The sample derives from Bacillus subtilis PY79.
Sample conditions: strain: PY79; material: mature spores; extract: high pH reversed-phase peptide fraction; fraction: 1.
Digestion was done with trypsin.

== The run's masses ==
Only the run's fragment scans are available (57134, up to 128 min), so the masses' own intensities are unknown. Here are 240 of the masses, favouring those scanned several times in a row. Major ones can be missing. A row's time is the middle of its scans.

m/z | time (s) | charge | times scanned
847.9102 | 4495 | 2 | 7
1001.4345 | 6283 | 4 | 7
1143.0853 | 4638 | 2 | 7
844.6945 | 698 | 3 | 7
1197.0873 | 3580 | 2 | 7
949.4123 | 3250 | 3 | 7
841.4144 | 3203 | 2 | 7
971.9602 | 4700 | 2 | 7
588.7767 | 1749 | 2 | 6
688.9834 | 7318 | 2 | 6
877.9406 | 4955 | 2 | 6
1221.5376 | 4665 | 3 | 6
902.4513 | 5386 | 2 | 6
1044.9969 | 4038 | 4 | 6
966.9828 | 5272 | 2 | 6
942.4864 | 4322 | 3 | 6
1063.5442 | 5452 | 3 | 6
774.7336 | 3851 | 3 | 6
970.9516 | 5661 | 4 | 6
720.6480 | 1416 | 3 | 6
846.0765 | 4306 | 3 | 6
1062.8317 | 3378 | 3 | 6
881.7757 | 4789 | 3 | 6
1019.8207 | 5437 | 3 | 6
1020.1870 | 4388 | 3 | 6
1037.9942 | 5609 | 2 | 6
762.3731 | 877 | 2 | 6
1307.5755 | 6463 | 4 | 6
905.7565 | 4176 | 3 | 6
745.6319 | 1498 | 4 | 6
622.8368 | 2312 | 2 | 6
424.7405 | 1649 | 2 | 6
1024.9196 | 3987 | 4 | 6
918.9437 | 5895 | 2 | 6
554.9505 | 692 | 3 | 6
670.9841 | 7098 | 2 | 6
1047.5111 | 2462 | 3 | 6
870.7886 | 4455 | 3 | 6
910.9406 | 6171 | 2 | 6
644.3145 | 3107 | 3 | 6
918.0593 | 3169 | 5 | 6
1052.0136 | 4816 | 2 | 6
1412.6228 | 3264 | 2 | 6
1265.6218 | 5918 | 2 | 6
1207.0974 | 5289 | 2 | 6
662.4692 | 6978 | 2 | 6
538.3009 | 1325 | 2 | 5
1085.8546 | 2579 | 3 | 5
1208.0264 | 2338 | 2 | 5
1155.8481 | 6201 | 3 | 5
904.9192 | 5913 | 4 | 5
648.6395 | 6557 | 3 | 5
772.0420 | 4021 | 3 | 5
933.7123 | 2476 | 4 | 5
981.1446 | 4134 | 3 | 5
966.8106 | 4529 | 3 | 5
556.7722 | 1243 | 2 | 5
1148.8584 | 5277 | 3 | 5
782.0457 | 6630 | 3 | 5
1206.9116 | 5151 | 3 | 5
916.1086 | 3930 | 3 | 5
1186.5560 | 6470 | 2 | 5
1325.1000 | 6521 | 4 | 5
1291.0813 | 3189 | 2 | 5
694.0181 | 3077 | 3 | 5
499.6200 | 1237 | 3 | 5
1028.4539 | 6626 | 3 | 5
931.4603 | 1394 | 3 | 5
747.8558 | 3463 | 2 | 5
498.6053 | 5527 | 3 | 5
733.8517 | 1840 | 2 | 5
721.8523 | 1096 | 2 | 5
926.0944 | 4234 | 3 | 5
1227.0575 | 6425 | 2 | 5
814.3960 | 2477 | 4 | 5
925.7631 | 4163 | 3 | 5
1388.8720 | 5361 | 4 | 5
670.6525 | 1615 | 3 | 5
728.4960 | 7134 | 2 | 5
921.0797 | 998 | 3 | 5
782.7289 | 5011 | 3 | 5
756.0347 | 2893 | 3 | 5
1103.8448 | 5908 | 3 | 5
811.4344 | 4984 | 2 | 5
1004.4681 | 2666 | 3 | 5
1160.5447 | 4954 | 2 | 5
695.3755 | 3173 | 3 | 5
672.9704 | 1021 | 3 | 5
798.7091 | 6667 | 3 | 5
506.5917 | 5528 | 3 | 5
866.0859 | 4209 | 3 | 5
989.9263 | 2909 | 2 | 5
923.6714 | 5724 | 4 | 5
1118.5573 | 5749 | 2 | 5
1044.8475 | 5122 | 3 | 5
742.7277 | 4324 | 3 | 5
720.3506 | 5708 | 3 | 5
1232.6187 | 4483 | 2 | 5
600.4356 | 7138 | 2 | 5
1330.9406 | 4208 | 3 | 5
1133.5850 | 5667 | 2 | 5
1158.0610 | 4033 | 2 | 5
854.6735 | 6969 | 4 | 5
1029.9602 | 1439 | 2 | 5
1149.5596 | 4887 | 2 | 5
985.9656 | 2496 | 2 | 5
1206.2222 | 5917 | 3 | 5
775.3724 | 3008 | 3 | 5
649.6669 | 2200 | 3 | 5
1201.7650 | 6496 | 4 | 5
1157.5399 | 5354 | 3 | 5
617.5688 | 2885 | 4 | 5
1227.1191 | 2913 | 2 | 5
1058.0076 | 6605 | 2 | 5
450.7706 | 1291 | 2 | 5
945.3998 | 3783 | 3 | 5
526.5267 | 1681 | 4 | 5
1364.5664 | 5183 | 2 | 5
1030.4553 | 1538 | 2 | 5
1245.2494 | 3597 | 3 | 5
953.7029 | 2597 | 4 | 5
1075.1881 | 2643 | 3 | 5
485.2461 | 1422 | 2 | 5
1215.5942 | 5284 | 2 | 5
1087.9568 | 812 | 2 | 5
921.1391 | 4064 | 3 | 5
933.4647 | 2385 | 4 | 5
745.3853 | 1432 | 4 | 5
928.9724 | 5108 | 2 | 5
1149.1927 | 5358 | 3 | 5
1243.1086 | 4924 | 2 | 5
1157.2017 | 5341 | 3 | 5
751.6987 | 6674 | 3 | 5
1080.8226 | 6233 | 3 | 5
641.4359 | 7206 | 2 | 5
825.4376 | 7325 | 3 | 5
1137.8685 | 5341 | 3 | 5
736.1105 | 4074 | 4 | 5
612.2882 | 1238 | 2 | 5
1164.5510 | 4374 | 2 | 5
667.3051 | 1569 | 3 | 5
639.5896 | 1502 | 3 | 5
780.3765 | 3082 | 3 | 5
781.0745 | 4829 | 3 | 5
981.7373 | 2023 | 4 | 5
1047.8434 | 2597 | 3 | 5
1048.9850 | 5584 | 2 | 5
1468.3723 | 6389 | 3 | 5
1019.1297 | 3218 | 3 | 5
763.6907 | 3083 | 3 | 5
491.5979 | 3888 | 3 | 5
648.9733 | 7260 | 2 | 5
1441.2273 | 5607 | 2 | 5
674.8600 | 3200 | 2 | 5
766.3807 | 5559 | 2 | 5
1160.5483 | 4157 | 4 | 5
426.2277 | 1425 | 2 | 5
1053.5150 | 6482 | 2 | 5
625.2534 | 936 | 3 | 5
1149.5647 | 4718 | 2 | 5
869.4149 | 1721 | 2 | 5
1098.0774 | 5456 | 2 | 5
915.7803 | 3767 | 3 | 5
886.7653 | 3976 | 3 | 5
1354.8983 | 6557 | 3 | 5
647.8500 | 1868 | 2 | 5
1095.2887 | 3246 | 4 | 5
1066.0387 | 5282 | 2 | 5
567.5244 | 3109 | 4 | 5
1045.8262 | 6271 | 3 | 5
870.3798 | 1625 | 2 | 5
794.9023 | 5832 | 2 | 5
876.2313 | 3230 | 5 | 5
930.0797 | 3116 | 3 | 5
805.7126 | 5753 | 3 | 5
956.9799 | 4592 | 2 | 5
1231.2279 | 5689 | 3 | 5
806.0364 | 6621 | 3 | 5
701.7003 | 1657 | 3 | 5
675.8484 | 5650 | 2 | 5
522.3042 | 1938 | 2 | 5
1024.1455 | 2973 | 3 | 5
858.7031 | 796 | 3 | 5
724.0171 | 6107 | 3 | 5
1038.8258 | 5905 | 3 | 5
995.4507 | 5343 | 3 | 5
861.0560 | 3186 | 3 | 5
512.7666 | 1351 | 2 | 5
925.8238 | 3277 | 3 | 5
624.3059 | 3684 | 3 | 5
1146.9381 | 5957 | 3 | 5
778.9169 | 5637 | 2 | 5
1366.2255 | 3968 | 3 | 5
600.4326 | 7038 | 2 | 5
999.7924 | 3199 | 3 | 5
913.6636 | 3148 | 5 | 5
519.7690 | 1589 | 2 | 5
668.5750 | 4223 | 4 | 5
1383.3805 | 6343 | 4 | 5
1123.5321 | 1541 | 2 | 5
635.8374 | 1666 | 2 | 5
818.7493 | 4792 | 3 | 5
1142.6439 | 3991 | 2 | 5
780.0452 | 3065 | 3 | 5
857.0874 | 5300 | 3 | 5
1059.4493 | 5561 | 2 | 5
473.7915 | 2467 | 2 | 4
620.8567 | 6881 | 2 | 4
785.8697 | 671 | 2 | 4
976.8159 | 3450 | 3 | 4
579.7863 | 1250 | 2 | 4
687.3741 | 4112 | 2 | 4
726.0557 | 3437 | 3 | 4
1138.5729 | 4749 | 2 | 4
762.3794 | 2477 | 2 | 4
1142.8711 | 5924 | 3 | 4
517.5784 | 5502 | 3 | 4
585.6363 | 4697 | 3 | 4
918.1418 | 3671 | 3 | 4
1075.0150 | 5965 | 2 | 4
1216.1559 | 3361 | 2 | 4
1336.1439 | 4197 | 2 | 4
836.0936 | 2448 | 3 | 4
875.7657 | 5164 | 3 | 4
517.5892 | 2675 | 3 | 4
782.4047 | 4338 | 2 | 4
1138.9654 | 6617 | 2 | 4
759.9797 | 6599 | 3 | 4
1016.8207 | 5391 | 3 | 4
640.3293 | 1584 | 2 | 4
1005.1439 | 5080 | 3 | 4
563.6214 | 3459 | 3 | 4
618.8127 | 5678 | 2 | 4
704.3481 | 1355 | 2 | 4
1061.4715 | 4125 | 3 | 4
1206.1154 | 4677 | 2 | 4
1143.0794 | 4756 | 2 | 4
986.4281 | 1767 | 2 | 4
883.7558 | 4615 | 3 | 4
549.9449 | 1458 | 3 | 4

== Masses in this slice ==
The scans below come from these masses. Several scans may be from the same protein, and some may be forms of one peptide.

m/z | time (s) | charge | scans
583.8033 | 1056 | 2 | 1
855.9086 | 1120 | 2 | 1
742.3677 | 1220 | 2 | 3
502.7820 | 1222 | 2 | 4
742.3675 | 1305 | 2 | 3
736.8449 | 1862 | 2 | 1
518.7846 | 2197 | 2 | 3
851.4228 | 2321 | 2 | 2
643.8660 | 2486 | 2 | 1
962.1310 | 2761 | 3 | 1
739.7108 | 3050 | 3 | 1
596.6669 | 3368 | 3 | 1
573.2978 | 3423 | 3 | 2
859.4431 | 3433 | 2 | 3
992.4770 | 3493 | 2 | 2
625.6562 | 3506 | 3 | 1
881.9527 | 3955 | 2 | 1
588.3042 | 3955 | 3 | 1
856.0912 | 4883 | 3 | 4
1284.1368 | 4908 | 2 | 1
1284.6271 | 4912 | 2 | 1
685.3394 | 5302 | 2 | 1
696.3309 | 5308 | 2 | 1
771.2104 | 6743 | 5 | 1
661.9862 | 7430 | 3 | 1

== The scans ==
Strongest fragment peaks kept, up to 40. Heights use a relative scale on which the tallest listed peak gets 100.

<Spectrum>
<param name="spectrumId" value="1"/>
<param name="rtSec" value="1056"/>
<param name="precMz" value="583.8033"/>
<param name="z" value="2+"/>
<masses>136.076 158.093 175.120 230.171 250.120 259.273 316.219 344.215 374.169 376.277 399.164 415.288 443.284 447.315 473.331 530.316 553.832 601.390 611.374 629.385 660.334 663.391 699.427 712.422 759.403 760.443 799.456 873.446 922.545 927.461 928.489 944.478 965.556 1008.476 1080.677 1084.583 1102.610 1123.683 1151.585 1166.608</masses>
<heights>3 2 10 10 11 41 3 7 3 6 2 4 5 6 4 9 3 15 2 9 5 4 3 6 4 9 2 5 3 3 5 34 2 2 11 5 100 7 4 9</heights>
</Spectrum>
Assignments:
175.120	y1
344.215	b1
443.284	b2
530.316	b3
629.385	b4
158.093	y1-17
374.169	y3-17
660.334	y6-64
759.403	y7-64
611.374	b4-18
712.422	b5-64
799.456	b6-64
316.219	a1
415.288	a2
601.390	a4
1166.608	parent
230.171	whole tag
Peptide call: [TMT6plex]-NVSVM[Oxidation]SER
P(correct): 0.99
Protein: UPF0178 protein YqxD (yqxD, P17868)

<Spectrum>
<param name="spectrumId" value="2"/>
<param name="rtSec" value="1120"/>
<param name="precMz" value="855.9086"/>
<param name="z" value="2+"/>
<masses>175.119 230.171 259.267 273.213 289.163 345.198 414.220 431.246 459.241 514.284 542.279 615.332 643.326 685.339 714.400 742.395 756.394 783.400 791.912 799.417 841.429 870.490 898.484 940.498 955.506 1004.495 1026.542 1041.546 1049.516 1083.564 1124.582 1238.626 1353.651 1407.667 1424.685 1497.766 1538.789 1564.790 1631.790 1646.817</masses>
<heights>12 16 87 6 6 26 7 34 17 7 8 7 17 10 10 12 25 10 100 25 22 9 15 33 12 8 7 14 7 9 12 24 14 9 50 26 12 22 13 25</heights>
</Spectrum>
Assignments:
175.119	y1
289.163	y2
1004.495	y10
345.198	b1
459.241	b2
685.339	y7-64
841.429	y9-64
940.498	y10-64
1041.546	y11-64
542.279	b3-64
643.326	b4-64
742.395	b5-64
799.417	b6-64
898.484	b7-64
955.506	b8-64
1026.542	b9-64
1083.564	b10-64
431.246	a2
230.171	whole tag
Peptide call: [TMT6plex]-DNM[Oxidation]TVGVGAGQM[Oxidation]NR
P(correct): 0.90
Protein: Bifunctional purine biosynthesis protein PurH (purH, P12048)

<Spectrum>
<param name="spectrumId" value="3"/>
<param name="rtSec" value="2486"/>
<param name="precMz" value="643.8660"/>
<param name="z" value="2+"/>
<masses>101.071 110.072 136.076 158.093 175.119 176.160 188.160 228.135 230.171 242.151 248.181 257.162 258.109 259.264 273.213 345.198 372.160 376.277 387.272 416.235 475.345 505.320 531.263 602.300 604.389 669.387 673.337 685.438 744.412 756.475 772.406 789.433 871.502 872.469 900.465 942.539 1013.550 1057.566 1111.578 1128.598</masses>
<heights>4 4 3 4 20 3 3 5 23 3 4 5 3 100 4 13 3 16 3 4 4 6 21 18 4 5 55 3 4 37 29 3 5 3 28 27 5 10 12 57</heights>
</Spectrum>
Assignments:
175.119	y1
387.272	y3
685.438	y6
756.475	y7
871.502	y8
942.539	y9
345.198	b1
416.235	b2
531.263	b3
602.300	b4
673.337	b5
772.406	b6
900.465	b7
1013.550	b8
158.093	y1-17
257.162	y2-17
744.412	a6
872.469	a7
228.135	internal VQ
242.151	internal QI
258.109	internal ADA
101.071	Q immonium
230.171	whole tag
Peptide call: [TMT6plex]-DADAAVQIVR
P(correct): 0.99
Protein: Bifunctional purine biosynthesis protein PurH (purH, P12048)

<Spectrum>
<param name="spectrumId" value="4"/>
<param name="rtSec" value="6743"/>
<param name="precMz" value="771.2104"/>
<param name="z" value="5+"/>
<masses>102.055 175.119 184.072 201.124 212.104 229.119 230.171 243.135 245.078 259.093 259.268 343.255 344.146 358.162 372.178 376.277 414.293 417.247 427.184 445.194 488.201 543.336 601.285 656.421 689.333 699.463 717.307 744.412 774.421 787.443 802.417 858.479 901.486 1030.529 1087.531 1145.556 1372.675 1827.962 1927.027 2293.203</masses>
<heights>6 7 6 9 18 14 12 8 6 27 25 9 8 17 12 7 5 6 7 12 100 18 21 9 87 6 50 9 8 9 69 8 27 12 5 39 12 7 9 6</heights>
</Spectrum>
Assignments:
175.119	y1
417.247	y3
1087.531	y9
1372.675	y11
543.336	b3
744.412	b5
102.055	E immonium
230.171	whole tag
Peptide call: [TMT6plex]-EIANSITAN[Deamidated]QPEAELIVLLIDERPEEVTDIER via the M+2 peak
P(correct): 0.30
Other candidates: [TMT6plex]-EIANSITANQPEAELIVLLIDERPEEVTDIER via the M+3 peak, probability 0.15; [TMT6plex]-EIAN[Deamidated]SITANQPEAELIVLLIDERPEEVTDIER via the M+2 peak, probability 0.10; [TMT6plex]-EIANSITANQ[Deamidated]PEAELIVLLIDERPEEVTDIER via the M+2 peak, probability 0.05
Deamidation and a 13C precursor both add about 1 Da.
Protein: Transcription termination factor Rho (rho, Q03222), if the peptide is right

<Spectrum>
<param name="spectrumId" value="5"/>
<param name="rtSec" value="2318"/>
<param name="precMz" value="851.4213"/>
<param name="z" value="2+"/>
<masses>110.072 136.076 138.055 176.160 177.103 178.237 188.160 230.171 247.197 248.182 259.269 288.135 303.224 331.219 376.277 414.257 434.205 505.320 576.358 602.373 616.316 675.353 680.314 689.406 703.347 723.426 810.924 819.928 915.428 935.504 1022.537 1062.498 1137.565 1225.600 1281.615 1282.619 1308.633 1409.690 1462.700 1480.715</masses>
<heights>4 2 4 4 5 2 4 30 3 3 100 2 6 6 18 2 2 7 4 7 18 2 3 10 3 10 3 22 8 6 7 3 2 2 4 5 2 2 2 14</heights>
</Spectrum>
Assignments:
376.277	y1
505.320	y2
576.358	y3
723.426	y4
935.504	y6
1022.537	y7
1137.565	y8
331.219	b1
680.314	b4
414.257	b2-64
616.316	b4-64
703.347	b5-64
915.428	b7-64
1062.498	b8-64
303.224	a1
230.171	whole tag
Peptide call: [TMT6plex]-TM[Oxidation]SDSPDFAEK[TMT6plex]
P(correct): 0.99
Protein: Transcription termination factor Rho (rho, Q03222)

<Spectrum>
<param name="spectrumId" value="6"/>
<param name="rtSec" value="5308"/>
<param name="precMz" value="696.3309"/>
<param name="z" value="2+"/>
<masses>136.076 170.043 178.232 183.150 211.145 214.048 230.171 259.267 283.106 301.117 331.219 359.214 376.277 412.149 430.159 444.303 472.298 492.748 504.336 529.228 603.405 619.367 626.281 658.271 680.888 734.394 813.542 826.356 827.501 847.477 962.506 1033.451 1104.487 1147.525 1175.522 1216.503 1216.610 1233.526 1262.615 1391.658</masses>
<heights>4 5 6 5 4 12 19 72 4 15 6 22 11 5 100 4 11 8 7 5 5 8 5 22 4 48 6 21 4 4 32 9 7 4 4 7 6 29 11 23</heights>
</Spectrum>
Assignments:
170.043	y1
430.159	y3
658.271	y5
1033.451	y8
359.214	b1
472.298	b2
619.367	b3
734.394	b4
847.477	b5
962.506	b6
412.149	y3-18
331.219	a1
444.303	a2
1391.658	parent
136.076	Y immonium
230.171	whole tag
Peptide call: [TMT6plex]-ELFDIDPYE with a sodium ion in place of a proton (+21.982 Da) (unlocalised)
P(correct): 0.90
Protein: Transcriptional regulator SplA (splA, P37955)

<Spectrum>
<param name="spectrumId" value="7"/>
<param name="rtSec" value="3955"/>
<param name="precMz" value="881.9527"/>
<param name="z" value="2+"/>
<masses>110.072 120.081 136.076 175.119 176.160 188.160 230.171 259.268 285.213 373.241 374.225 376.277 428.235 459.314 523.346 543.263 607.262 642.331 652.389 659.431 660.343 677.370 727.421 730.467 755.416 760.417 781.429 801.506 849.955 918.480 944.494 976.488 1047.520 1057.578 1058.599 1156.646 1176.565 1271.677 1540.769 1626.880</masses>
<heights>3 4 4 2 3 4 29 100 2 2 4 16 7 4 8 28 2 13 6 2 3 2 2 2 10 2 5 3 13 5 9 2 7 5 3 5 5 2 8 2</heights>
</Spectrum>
Assignments:
376.277	y1
523.346	y2
652.389	y3
781.429	y4
944.494	y5
1057.578	y6
1156.646	y7
1271.677	y8
607.262	b3
428.235	b2-64
543.263	b3-64
642.331	b4-64
755.416	b5-64
918.480	b6-64
1047.520	b7-64
1176.565	b8-64
849.955	parent-64^2+
120.081	F immonium
136.076	Y immonium
230.171	whole tag
Peptide call: [TMT6plex]-M[Oxidation]DDVIYEEFK[TMT6plex]
P(correct): 0.99
Protein: Transcription termination factor Rho (rho, Q03222)

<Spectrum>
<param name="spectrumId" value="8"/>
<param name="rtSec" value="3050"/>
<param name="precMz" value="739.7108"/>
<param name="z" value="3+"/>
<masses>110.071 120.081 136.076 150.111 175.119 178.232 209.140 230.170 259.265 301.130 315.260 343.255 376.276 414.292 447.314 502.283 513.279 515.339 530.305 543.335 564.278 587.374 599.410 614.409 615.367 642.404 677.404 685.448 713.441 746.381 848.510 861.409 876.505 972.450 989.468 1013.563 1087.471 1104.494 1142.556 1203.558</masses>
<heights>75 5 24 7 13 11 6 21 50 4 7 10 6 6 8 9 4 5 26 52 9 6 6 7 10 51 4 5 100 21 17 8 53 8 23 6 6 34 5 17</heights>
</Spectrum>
Assignments: none made
Peptide call: no peptide assigned
A peptide near this m/z would explain some peaks: [TMT6plex]-IAEVAYHVNQDTDNIGAR/3 at m/z 739.05, with y1 175.119, b2 414.292, y5 530.305, b3 543.335, b4 642.404, b5 713.441, y7 746.381, y8 861.409, b6 876.505, y9 989.468, b7 1013.563

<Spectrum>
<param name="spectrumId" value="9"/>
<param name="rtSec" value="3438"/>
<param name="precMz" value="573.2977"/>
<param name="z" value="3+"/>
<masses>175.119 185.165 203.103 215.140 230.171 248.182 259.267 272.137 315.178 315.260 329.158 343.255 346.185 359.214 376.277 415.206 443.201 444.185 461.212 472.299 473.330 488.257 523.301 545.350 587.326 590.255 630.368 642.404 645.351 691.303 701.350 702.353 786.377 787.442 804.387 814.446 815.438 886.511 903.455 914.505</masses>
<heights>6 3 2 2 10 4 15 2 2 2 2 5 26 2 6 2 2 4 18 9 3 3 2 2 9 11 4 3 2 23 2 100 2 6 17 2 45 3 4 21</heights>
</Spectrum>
Assignments:
175.119	y1
346.185	y3
461.212	y4
590.255	y5
691.303	y6
804.387	y7
903.455	y8
343.255	b1
472.299	b2
587.326	b3
702.353	b4
815.438	b5
914.505	b6
272.137	y2-17
329.158	y3-17
443.201	y4-18
444.185	y4-17
786.377	y7-18
315.260	a1
787.442	a5
886.511	a6
215.140	internal IT
230.171	whole tag
Peptide call: [TMT6plex]-IEDDIVITEN[Deamidated]GNR
P(correct): 0.99
Protein: Uncharacterized peptidase YqhT (yqhT, P54518)

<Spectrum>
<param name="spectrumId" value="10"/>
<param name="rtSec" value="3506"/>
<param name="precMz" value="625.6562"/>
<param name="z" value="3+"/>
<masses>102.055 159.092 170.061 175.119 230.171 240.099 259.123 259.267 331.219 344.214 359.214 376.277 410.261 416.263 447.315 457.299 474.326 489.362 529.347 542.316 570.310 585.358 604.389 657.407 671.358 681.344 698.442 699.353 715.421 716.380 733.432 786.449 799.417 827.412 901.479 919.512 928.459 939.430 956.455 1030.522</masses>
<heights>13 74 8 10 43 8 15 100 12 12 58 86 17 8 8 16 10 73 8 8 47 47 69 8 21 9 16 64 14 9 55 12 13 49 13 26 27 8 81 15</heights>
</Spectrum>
Assignments:
376.277	y1
489.362	y2
604.389	y3
733.432	y4
919.512	y5
359.214	b1
570.310	b3
699.353	b4
827.412	b5
956.455	b6
715.421	y4-18
681.344	b4-18
939.430	b6-17
331.219	a1
542.316	a3
671.358	a4
799.417	a5
928.459	a6
102.055	E immonium
159.092	W immonium
230.171	whole tag
Peptide call: [TMT6plex]-EPNEQEWEDLK[TMT6plex]
P(correct): 0.99
Protein: Bifunctional purine biosynthesis protein PurH (purH, P12048)

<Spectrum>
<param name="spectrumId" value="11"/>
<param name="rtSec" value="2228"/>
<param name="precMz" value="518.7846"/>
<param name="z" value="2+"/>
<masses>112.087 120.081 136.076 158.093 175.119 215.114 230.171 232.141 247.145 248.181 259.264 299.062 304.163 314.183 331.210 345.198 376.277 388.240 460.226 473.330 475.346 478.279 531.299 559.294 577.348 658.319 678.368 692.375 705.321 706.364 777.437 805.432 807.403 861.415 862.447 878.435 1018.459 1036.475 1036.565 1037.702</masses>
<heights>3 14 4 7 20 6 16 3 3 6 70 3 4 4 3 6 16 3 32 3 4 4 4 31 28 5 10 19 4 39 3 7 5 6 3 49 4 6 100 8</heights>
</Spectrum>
Assignments:
175.119	y1
232.141	y2
331.210	y3
478.279	y4
577.348	y5
692.375	y6
345.198	b1
460.226	b2
559.294	b3
706.364	b4
805.432	b5
862.447	b6
158.093	y1-17
215.114	y2-17
314.183	y3-17
531.299	a3
678.368	a4
777.437	a5
1036.565	parent
247.145	internal VF
112.087	R-17 immonium
120.081	F immonium
230.171	whole tag
Peptide call: [TMT6plex]-N[Deamidated]DVFVGR
P(correct): 0.99
Protein: Aspartate-semialdehyde dehydrogenase (asd, Q04797)

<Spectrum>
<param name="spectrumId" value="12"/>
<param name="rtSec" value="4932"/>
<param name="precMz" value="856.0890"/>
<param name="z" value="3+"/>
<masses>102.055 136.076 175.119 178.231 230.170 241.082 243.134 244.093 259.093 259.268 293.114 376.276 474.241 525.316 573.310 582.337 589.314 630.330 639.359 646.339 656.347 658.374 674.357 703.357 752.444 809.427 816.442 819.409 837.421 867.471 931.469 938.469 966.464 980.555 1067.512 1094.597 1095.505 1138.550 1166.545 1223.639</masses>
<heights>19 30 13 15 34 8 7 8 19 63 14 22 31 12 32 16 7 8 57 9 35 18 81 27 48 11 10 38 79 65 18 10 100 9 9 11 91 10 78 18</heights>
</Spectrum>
Assignments:
175.119	y1
589.314	y5
646.339	y6
703.357	y7
816.442	y8
931.469	y9
474.241	b2
573.310	b3
674.357	b4
837.421	b5
966.464	b6
1095.505	b7
1166.545	b8
525.316	y5-64
582.337	y6-64
639.359	y7-64
752.444	y8-64
867.471	y9-64
980.555	y10-64
1094.597	y11-64
1223.639	y12-64
656.347	b4-18
819.409	b5-18
809.427	a5
938.469	a6
1067.512	a7
1138.550	a8
241.082	internal EE-18
243.134	internal IE
244.093	internal EN
259.093	internal EE
293.114	internal YE
102.055	E immonium
136.076	Y immonium
230.170	whole tag
Peptide call: [TMT6plex]-EDVTYEEAIENIDIGGPGM[Oxidation]LR
P(correct): 0.98
Protein: Bifunctional purine biosynthesis protein PurH (purH, P12048)

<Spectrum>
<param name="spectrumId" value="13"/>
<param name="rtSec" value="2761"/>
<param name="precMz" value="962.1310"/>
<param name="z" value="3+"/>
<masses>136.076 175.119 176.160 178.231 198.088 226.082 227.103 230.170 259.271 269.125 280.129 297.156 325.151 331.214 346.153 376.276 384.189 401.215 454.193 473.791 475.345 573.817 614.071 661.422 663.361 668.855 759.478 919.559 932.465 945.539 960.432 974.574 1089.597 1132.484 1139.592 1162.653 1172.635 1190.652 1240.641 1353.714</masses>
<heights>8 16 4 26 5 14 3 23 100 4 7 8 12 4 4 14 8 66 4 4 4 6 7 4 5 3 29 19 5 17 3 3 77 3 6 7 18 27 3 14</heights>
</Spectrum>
Assignments:
175.119	y1
401.215	y3
960.432	y8
1132.484	y10
759.478	b3
974.574	b5
1089.597	b6
1190.652	b7
1353.714	b8
384.189	y3-17
1172.635	b7-18
668.855	b8-17^2+
1162.653	a7
227.103	internal PE
136.076	Y immonium
230.170	whole tag
Peptide call: [TMT6plex]-K[TMT6plex]GDSQDTYLQSAGDESDLDPER
P(correct): 0.90
Protein: Uncharacterized protein YlaL (ylaL, O07636)

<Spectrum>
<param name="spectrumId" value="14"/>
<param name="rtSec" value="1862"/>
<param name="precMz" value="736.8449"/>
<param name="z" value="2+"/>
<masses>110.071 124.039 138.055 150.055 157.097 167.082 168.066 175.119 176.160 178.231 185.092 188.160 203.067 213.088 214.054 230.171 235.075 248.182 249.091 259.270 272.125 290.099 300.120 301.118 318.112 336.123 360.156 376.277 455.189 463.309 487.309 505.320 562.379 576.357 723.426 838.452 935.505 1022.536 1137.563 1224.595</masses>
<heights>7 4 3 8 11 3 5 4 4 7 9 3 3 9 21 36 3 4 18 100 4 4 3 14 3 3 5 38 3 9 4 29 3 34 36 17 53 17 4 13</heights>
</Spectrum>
Against scan 5, the neutral mass is about 229.15 Da lighter. Shared peaks include that scan's y1, y2, y3, y4, y6, y7 and y8.
Assignments:
376.277	y1
505.320	y2
576.357	y3
723.426	y4
838.452	y5
935.505	y6
1022.536	y7
1137.563	y8
1224.595	y9
249.091	b2
336.123	b3
487.309	y2-18
185.092	b2-64
272.125	b3-64
318.112	b3-18
203.067	internal SD
213.088	internal PD
235.075	internal M[Oxidation]S
290.099	internal SDS
300.120	internal DSP
360.156	internal PDF
230.171	whole tag
Peptide call: TM[Oxidation]SDSPDFAEK[TMT6plex]
P(correct): 0.99
Protein: Transcription termination factor Rho (rho, Q03222)

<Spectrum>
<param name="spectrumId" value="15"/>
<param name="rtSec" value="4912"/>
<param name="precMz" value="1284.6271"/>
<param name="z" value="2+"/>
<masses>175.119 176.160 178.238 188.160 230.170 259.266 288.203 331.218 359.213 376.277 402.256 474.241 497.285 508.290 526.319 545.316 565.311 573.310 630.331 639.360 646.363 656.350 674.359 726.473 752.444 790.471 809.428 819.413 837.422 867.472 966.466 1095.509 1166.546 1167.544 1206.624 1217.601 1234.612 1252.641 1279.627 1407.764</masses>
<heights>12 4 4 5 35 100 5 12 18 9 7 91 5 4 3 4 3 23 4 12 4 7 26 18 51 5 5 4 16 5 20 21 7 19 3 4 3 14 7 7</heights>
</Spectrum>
Assignments:
175.119	y1
288.203	y2
359.213	b1
474.241	b2
573.310	b3
674.359	b4
837.422	b5
966.466	b6
1095.509	b7
1166.546	b8
1279.627	b9
639.360	y7-64
752.444	y8-64
867.472	y9-64
1407.764	y14-64
656.350	b4-18
819.413	b5-18
331.218	a1
545.316	a3
646.363	a4
809.428	a5
230.170	whole tag
1167.544	b8 13C
Peptide call: [TMT6plex]-EDVTYEEAIENIDIGGPGM[Oxidation]LR via the M+2 peak
P(correct): 0.55
Other candidates: [TMT6plex]-EDVTYEEAIEN[Deamidated]IDIGGPGM[Oxidation]LR via the M+1 peak, probability 0.30; [TMT6plex]-EDVTYEEAIENIDIGGP[Oxidation]GMLR via the M+2 peak, probability 0.10
Protein: Bifunctional purine biosynthesis protein PurH (purH, P12048)

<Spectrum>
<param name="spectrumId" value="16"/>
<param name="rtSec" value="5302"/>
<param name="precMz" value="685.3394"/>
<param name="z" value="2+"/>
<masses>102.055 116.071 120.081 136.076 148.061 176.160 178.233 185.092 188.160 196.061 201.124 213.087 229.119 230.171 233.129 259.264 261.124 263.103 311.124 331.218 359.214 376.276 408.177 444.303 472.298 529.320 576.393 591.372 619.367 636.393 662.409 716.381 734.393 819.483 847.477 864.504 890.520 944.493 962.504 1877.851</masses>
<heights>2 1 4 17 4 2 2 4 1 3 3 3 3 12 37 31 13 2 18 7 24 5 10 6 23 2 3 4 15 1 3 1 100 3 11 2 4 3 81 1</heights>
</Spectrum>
Relative to scan 6, this peptide measures about 21.98 Da lighter. Shared peaks include scan 6's b1, b2, b3, b4, b5 and b6. Moved by the same mass: that scan's y1 to 148.061, y3 to 408.177.
Assignments:
148.061	y1
311.124	y2
408.177	y3
359.214	b1
472.298	b2
619.367	b3
734.393	b4
847.477	b5
962.504	b6
716.381	b4-18
944.493	b6-18
331.218	a1
444.303	a2
591.372	a3
819.483	a5
185.092	internal DP-28
201.124	internal DI-28
213.087	internal DP
229.119	internal DI
233.129	internal PY-28
261.124	internal PY
263.103	internal FD
102.055	E immonium
120.081	F immonium
136.076	Y immonium
230.171	whole tag
Peptide call: [TMT6plex]-ELFDIDPYE
P(correct): 0.99
Protein: Transcriptional regulator SplA (splA, P37955)

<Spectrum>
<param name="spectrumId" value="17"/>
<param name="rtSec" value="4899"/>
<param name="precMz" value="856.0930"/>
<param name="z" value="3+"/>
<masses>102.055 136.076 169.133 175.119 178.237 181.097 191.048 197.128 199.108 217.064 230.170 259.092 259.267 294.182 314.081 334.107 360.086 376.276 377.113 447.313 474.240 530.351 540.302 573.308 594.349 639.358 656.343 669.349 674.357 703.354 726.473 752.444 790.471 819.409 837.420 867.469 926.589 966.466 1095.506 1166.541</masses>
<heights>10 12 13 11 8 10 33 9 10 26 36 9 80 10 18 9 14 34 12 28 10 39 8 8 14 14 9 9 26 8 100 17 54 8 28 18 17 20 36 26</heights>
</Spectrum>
Same precursor as scan 12. Recurring here: scan 12's b3, b4, b5, b6, b7, b8, y1 and y7.
Assignments:
175.119	y1
703.354	y7
474.240	b2
573.308	b3
674.357	b4
837.420	b5
966.466	b6
1095.506	b7
1166.541	b8
639.358	y7-64
752.444	y8-64
867.469	y9-64
656.343	b4-18
819.409	b5-18
102.055	E immonium
136.076	Y immonium
230.170	whole tag
Peptide call: [TMT6plex]-EDVTYEEAIENIDIGGPGM[Oxidation]LR
P(correct): 0.90
Protein: Bifunctional purine biosynthesis protein PurH (purH, P12048)

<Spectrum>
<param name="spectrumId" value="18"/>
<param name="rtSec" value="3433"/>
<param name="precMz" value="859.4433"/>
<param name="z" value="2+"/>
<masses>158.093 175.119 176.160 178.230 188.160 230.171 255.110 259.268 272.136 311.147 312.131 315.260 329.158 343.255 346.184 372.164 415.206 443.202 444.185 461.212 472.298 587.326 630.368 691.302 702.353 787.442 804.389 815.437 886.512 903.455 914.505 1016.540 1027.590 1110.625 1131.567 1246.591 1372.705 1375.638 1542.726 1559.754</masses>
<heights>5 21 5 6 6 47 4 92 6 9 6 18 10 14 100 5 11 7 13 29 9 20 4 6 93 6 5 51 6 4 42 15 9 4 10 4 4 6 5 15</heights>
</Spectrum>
The same neutral mass as scan 9, in a different charge state and at about the same time. Shared peaks include scan 9's b5, b6, y1, y3, y4, y6, y7 and y8.
Assignments:
175.119	y1
346.184	y3
461.212	y4
691.302	y6
804.389	y7
903.455	y8
1016.540	y9
1131.567	y10
1246.591	y11
1375.638	y12
343.255	b1
472.298	b2
587.326	b3
702.353	b4
815.437	b5
914.505	b6
1027.590	b7
1372.705	b10
158.093	y1-17
272.136	y2-17
329.158	y3-17
443.202	y4-18
444.185	y4-17
1110.625	b8-18
315.260	a1
787.442	a5
886.512	a6
230.171	whole tag
Peptide call: [TMT6plex]-IEDDIVITEN[Deamidated]GNR
P(correct): 0.99
Protein: Uncharacterized peptidase YqhT (yqhT, P54518)

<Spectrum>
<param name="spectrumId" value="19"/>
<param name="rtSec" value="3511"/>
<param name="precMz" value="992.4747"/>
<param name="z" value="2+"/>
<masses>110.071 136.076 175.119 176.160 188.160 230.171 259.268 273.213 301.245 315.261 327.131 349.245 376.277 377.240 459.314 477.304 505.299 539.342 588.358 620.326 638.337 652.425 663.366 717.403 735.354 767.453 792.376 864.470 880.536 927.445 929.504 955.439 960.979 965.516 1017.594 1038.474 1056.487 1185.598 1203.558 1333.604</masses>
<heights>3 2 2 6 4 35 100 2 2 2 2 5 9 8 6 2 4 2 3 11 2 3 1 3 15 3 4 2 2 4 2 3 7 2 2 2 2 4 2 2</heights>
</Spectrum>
Assignments:
376.277	y1
377.240	b1
505.299	b2
620.326	b3
735.354	b4
792.376	b5
955.439	b6
1056.487	b7
1203.558	b8
459.314	y2-64
588.358	y3-64
717.403	y4-64
864.470	y5-64
965.516	y6-64
1185.598	y8-64
1038.474	b7-18
349.245	a1
477.304	a2
927.445	a6
136.076	Y immonium
230.171	whole tag
Peptide call: [TMT6plex]-FQDN[Deamidated]GYTFEEM[Oxidation]K[TMT6plex]
P(correct): 0.99
Protein: Aspartate-semialdehyde dehydrogenase (asd, Q04797)

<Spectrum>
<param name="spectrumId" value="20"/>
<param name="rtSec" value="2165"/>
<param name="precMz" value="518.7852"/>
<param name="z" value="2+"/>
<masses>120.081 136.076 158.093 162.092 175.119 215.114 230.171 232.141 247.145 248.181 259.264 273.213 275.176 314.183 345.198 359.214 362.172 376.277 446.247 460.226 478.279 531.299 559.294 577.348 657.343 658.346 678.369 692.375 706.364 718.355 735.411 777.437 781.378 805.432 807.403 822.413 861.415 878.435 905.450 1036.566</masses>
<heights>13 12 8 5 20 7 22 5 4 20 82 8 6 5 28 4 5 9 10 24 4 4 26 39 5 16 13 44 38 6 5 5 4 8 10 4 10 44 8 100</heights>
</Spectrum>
The same precursor as scan 11. Shared peaks include that scan's b3, b4, b5, y1, y2, y4, y5 and y6.
Assignments:
175.119	y1
232.141	y2
478.279	y4
577.348	y5
692.375	y6
345.198	b1
460.226	b2
559.294	b3
706.364	b4
805.432	b5
158.093	y1-17
215.114	y2-17
314.183	y3-17
531.299	a3
678.369	a4
777.437	a5
1036.566	parent
362.172	internal DVF
120.081	F immonium
230.171	whole tag
Peptide call: [TMT6plex]-N[Deamidated]DVFVGR
P(correct): 0.99
Protein: Aspartate-semialdehyde dehydrogenase (asd, Q04797)

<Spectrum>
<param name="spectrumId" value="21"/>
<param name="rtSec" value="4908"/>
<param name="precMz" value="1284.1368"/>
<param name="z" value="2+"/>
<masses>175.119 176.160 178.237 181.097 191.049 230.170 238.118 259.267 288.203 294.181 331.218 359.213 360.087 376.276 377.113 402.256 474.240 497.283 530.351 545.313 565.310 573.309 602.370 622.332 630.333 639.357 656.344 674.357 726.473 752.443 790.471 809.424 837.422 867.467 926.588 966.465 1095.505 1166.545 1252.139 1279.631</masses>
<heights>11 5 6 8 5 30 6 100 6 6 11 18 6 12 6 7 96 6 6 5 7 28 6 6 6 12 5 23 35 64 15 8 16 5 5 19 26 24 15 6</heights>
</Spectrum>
Assignments:
175.119	y1
288.203	y2
359.213	b1
474.240	b2
573.309	b3
674.357	b4
837.422	b5
966.465	b6
1095.505	b7
1166.545	b8
1279.631	b9
639.357	y7-64
752.443	y8-64
867.467	y9-64
656.344	b4-18
331.218	a1
545.313	a3
809.424	a5
230.170	whole tag
Peptide call: [TMT6plex]-EDVTYEEAIENIDIGGPGM[Oxidation]LR via the M+1 peak
P(correct): 0.80
Other candidates: [TMT6plex]-EDVTYEEAIENIDIGGP[Oxidation]GMLR via the M+1 peak, probability 0.15
Localization is not certain.
Protein: Bifunctional purine biosynthesis protein PurH (purH, P12048)

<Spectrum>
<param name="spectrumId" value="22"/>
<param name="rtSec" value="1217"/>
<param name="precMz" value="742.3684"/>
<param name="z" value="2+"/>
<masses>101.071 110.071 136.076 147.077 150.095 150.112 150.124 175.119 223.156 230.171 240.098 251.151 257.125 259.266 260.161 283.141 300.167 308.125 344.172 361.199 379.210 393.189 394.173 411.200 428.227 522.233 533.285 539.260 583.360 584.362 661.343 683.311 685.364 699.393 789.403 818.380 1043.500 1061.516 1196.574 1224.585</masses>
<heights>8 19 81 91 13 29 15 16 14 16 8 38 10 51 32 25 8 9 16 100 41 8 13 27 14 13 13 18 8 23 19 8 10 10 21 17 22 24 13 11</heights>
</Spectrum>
Assignments:
147.077	y1
260.161	y2
251.151	b2
379.210	b3
533.285	b5
661.343	b6
789.403	b7
1061.516	b10
1224.585	b11
361.199	b3-18
1043.500	b10-18
223.156	a2
257.125	internal QQ
283.141	internal QPG
308.125	internal SGY
411.200	internal QPGQ
539.260	internal PGQQQ
101.071	Q immonium
110.071	H immonium
136.076	Y immonium
Peptide call: HLQPGQQQSGYIQ
P(correct): 0.99
Protein: Uncharacterized protein YuzM (yuzM, C0H3R1)

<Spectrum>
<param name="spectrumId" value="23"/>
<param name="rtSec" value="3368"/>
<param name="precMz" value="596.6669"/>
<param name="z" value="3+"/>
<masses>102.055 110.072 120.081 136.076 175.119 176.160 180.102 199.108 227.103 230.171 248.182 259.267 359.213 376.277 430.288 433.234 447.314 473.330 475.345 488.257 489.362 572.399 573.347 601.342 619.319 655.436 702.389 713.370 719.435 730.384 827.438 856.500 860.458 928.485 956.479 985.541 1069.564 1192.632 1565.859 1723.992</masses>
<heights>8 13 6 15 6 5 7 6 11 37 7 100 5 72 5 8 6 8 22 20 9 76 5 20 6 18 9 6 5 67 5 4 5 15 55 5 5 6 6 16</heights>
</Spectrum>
Assignments:
376.277	y1
475.345	y2
572.399	y3
719.435	y4
359.213	b1
488.257	b2
601.342	b3
730.384	b4
827.438	b5
956.479	b6
1069.564	b7
655.436	y4-64
573.347	a3
702.389	a4
928.485	a6
199.108	internal EP-28
227.103	internal EP
102.055	E immonium
230.171	whole tag
Peptide call: [TMT6plex]-EEIEPEIM[Oxidation]PVK[TMT6plex]
P(correct): 0.99
Protein: Aspartate-semialdehyde dehydrogenase (asd, Q04797)

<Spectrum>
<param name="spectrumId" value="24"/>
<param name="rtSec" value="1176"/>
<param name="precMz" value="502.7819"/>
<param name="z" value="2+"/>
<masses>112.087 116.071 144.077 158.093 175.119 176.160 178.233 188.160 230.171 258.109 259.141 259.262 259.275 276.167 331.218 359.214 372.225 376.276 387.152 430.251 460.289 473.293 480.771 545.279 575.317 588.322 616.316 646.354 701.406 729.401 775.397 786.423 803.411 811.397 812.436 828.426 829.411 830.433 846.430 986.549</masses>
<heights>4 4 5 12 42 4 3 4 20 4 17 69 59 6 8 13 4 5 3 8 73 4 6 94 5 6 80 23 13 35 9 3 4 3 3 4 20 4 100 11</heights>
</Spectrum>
Assignments:
175.119	y1
276.167	y2
460.289	y4
575.317	y5
646.354	y6
359.214	b1
430.251	b2
545.279	b3
616.316	b4
729.401	b5
158.093	y1-17
259.141	y2-17
372.225	y3-17
812.436	b6-18
331.218	a1
588.322	a4
701.406	a5
258.109	internal ADA
112.087	R-17 immonium
230.171	whole tag
Peptide call: [TMT6plex]-EADALTR
P(correct): 0.99
Protein: Uncharacterized peptidase YqhT (yqhT, P54518)

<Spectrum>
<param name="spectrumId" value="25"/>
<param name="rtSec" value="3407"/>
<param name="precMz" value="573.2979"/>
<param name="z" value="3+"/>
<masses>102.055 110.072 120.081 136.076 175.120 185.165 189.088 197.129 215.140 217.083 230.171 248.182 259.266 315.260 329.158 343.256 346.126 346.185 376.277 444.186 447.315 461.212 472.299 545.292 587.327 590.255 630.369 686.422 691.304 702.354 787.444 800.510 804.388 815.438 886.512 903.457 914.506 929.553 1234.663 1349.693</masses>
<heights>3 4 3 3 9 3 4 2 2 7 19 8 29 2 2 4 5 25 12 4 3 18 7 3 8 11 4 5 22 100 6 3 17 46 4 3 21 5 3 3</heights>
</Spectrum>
The same neutral mass as scan 18, in a different charge state and at about the same time. Shared peaks include scan 18's b5, b6, y1, y3, y4, y6, y7 and y8.
Assignments:
175.120	y1
346.185	y3
461.212	y4
590.255	y5
691.304	y6
804.388	y7
903.457	y8
343.256	b1
472.299	b2
587.327	b3
702.354	b4
815.438	b5
914.506	b6
329.158	y3-17
444.186	y4-17
315.260	a1
787.444	a5
886.512	a6
197.129	internal IT-18
215.140	internal IT
346.126	internal TEN[Deamidated]
102.055	E immonium
230.171	whole tag
Peptide call: [TMT6plex]-IEDDIVITEN[Deamidated]GNR
P(correct): 0.99
Protein: Uncharacterized peptidase YqhT (yqhT, P54518)

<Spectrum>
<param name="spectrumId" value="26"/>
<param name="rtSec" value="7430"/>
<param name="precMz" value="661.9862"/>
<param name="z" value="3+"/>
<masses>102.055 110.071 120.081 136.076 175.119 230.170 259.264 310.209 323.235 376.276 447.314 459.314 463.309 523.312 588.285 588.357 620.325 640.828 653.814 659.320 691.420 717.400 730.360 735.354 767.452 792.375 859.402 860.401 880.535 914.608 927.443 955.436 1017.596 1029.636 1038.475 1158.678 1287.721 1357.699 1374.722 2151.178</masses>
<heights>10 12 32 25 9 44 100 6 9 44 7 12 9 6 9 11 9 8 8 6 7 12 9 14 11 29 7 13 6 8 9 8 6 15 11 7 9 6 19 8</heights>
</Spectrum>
The same neutral mass as scan 19, at another charge, but 65 min later. The peaks in common include scan 19's b3, b4, b5, b6 and y1.
Assignments:
376.276	y1
523.312	y2
620.325	b3
735.354	b4
792.375	b5
955.436	b6
459.314	y2-64
588.357	y3-64
717.400	y4-64
588.285	y7-17^2+
1038.475	b7-18
927.443	a6
102.055	E immonium
120.081	F immonium
136.076	Y immonium
230.170	whole tag
Peptide call: [TMT6plex]-FQDN[Deamidated]GYTFEEM[Oxidation]K[TMT6plex]
P(correct): 0.99
Protein: Aspartate-semialdehyde dehydrogenase (asd, Q04797)

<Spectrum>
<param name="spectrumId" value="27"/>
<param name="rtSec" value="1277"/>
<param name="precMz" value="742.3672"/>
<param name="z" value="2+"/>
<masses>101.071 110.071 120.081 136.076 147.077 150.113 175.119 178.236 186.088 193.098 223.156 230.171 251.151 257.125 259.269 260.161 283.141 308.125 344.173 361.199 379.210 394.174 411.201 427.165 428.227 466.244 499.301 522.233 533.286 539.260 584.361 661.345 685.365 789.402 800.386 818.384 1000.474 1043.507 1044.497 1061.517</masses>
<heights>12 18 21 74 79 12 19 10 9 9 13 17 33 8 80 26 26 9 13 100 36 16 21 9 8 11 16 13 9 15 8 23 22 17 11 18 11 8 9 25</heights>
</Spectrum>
Same precursor as scan 22. Shared peaks include that scan's b2, b3, b5, b6, b7, b10, y1 and y2.
Assignments:
147.077	y1
260.161	y2
251.151	b2
379.210	b3
533.286	b5
661.345	b6
789.402	b7
1061.517	b10
361.199	b3-18
1043.507	b10-18
1044.497	b10-17
223.156	a2
186.088	internal GQ
257.125	internal QQ
283.141	internal QPG
308.125	internal SGY
411.201	internal QPGQ
539.260	internal PGQQQ
101.071	Q immonium
110.071	H immonium
136.076	Y immonium
Peptide call: HLQPGQQQSGYIQ
P(correct): 0.99
Protein: Uncharacterized protein YuzM (yuzM, C0H3R1)

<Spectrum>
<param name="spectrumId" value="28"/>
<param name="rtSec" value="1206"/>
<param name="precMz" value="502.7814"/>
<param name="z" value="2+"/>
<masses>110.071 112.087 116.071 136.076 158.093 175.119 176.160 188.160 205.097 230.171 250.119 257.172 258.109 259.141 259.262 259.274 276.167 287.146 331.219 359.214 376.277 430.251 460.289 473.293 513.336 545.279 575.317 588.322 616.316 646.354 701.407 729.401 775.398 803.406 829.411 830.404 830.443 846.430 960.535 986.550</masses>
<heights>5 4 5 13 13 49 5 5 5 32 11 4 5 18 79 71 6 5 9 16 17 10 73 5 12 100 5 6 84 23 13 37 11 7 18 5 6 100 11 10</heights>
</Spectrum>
The same precursor as scan 24. Shared peaks include scan 24's b3, b4, b5, y1, y2, y4, y5 and y6.
Assignments:
175.119	y1
276.167	y2
460.289	y4
575.317	y5
646.354	y6
359.214	b1
430.251	b2
545.279	b3
616.316	b4
729.401	b5
830.443	b6
158.093	y1-17
259.141	y2-17
331.219	a1
588.322	a4
701.407	a5
258.109	internal ADA
112.087	R-17 immonium
230.171	whole tag
Peptide call: [TMT6plex]-EADALTR
P(correct): 0.99
Protein: Uncharacterized peptidase YqhT (yqhT, P54518)

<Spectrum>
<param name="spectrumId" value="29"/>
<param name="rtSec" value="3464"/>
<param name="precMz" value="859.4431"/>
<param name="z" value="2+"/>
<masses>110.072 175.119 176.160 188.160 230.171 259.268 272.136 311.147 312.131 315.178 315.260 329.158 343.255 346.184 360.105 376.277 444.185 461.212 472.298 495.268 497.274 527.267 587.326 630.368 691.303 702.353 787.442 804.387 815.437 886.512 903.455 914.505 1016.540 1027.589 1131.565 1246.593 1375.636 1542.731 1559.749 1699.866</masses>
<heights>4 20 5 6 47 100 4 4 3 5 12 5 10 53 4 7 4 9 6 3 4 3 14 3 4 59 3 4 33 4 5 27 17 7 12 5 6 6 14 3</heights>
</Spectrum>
The same neutral mass as scan 25, in a different charge state. Shared peaks include scan 25's b5, b6, y1, y3, y4, y6, y7 and y8.
Assignments:
175.119	y1
346.184	y3
461.212	y4
691.303	y6
804.387	y7
903.455	y8
1016.540	y9
1131.565	y10
1246.593	y11
1375.636	y12
343.255	b1
472.298	b2
587.326	b3
702.353	b4
815.437	b5
914.505	b6
1027.589	b7
272.136	y2-17
329.158	y3-17
444.185	y4-17
315.260	a1
787.442	a5
886.512	a6
360.105	internal EDD
230.171	whole tag
Peptide call: [TMT6plex]-IEDDIVITEN[Deamidated]GNR
P(correct): 0.99
Protein: Uncharacterized peptidase YqhT (yqhT, P54518)

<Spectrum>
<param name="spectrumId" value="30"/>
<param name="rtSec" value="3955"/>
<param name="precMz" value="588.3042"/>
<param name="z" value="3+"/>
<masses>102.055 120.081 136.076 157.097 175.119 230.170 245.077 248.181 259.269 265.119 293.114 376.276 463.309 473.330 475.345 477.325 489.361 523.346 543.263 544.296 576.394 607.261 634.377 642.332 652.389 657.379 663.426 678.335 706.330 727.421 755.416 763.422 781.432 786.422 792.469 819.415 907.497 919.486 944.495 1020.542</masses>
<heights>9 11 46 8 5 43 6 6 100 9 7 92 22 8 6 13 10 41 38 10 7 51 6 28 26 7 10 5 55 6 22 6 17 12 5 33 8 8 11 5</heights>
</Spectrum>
Same neutral mass as scan 7, in a different charge state and at about the same time. Recurring here: scan 7's b3, y1, y2, y3, y4 and y5.
Assignments:
376.276	y1
523.346	y2
652.389	y3
781.432	y4
944.495	y5
607.261	b3
706.330	b4
819.415	b5
634.377	y3-18
763.422	y4-18
543.263	b3-64
642.332	b4-64
755.416	b5-64
678.335	a4
265.119	internal YE-28
293.114	internal YE
102.055	E immonium
120.081	F immonium
136.076	Y immonium
230.170	whole tag
Peptide call: [TMT6plex]-M[Oxidation]DDVIYEEFK[TMT6plex]
P(correct): 0.99
Protein: Transcription termination factor Rho (rho, Q03222)

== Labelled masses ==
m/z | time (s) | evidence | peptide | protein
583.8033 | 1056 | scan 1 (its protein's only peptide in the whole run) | [TMT6plex]-NVSVM[Oxidation]SER | yqxD (rests on one peptide)
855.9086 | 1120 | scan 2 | [TMT6plex]-DNM[Oxidation]TVGVGAGQM[Oxidation]NR | purH
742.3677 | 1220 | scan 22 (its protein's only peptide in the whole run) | HLQPGQQQSGYIQ | yuzM (rests on one peptide)
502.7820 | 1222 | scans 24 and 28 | [TMT6plex]-EADALTR | yqhT
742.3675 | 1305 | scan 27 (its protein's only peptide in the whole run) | HLQPGQQQSGYIQ | yuzM (rests on one peptide)
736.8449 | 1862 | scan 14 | TM[Oxidation]SDSPDFAEK[TMT6plex] | rho
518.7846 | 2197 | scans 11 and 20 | [TMT6plex]-N[Deamidated]DVFVGR | asd
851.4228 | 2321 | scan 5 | [TMT6plex]-TM[Oxidation]SDSPDFAEK[TMT6plex] | rho
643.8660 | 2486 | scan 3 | [TMT6plex]-DADAAVQIVR | purH
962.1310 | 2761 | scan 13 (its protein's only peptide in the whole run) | [TMT6plex]-K[TMT6plex]GDSQDTYLQSAGDESDLDPER | ylaL (rests on one peptide)
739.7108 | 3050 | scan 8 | not assigned | -
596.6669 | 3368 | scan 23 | [TMT6plex]-EEIEPEIM[Oxidation]PVK[TMT6plex] | asd
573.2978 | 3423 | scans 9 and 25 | [TMT6plex]-IEDDIVITEN[Deamidated]GNR | yqhT
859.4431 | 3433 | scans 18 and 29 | [TMT6plex]-IEDDIVITEN[Deamidated]GNR | yqhT
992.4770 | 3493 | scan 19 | [TMT6plex]-FQDN[Deamidated]GYTFEEM[Oxidation]K[TMT6plex] | asd
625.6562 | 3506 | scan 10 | [TMT6plex]-EPNEQEWEDLK[TMT6plex] | purH
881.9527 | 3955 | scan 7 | [TMT6plex]-M[Oxidation]DDVIYEEFK[TMT6plex] | rho
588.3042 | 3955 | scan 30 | [TMT6plex]-M[Oxidation]DDVIYEEFK[TMT6plex] | rho
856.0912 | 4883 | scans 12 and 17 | [TMT6plex]-EDVTYEEAIENIDIGGPGM[Oxidation]LR | purH
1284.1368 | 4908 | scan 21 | [TMT6plex]-EDVTYEEAIENIDIGGPGM[Oxidation]LR via the M+1 peak (site uncertain) | purH
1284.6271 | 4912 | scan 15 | [TMT6plex]-EDVTYEEAIENIDIGGPGM[Oxidation]LR via the M+2 peak (modification uncertain) | purH
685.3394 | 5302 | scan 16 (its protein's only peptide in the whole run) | [TMT6plex]-ELFDIDPYE | splA (rests on one peptide)
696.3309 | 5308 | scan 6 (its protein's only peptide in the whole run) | [TMT6plex]-ELFDIDPYE plus a sodium ion in place of a proton (+21.982 Da), site not determined | splA (rests on one peptide)
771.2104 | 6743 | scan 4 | [TMT6plex]-EIANSITAN[Deamidated]QPEAELIVLLIDERPEEVTDIER via the M+2 peak (only a guess) | rho, if the peptide is right
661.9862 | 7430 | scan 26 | [TMT6plex]-FQDN[Deamidated]GYTFEEM[Oxidation]K[TMT6plex] | asd

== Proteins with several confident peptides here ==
- Scans 2, 3, 10, 12, 15, 17 and 21: 4 peptides of Bifunctional purine biosynthesis protein PurH (purH, P12048). These scans cover residues 113-133, 254-263, 394-404 and 423-436 of its 512 residues.
- Scans 5, 7, 14 and 30: 2 peptides of Transcription termination factor Rho (rho, Q03222). These scans cover residues 326-335 and 385-395 of its 427 residues. Scan 4 may belong here too.
- Scans 9, 18, 24, 25, 28 and 29: 2 peptides of Uncharacterized peptidase YqhT (yqhT, P54518). These scans cover residues 263-269 and 329-341 of its 353 residues.
- Scans 11, 19, 20, 23 and 26: 3 peptides of Aspartate-semialdehyde dehydrogenase (asd, Q04797). These scans cover residues 181-191, 210-221 and 299-305 of its 346 residues.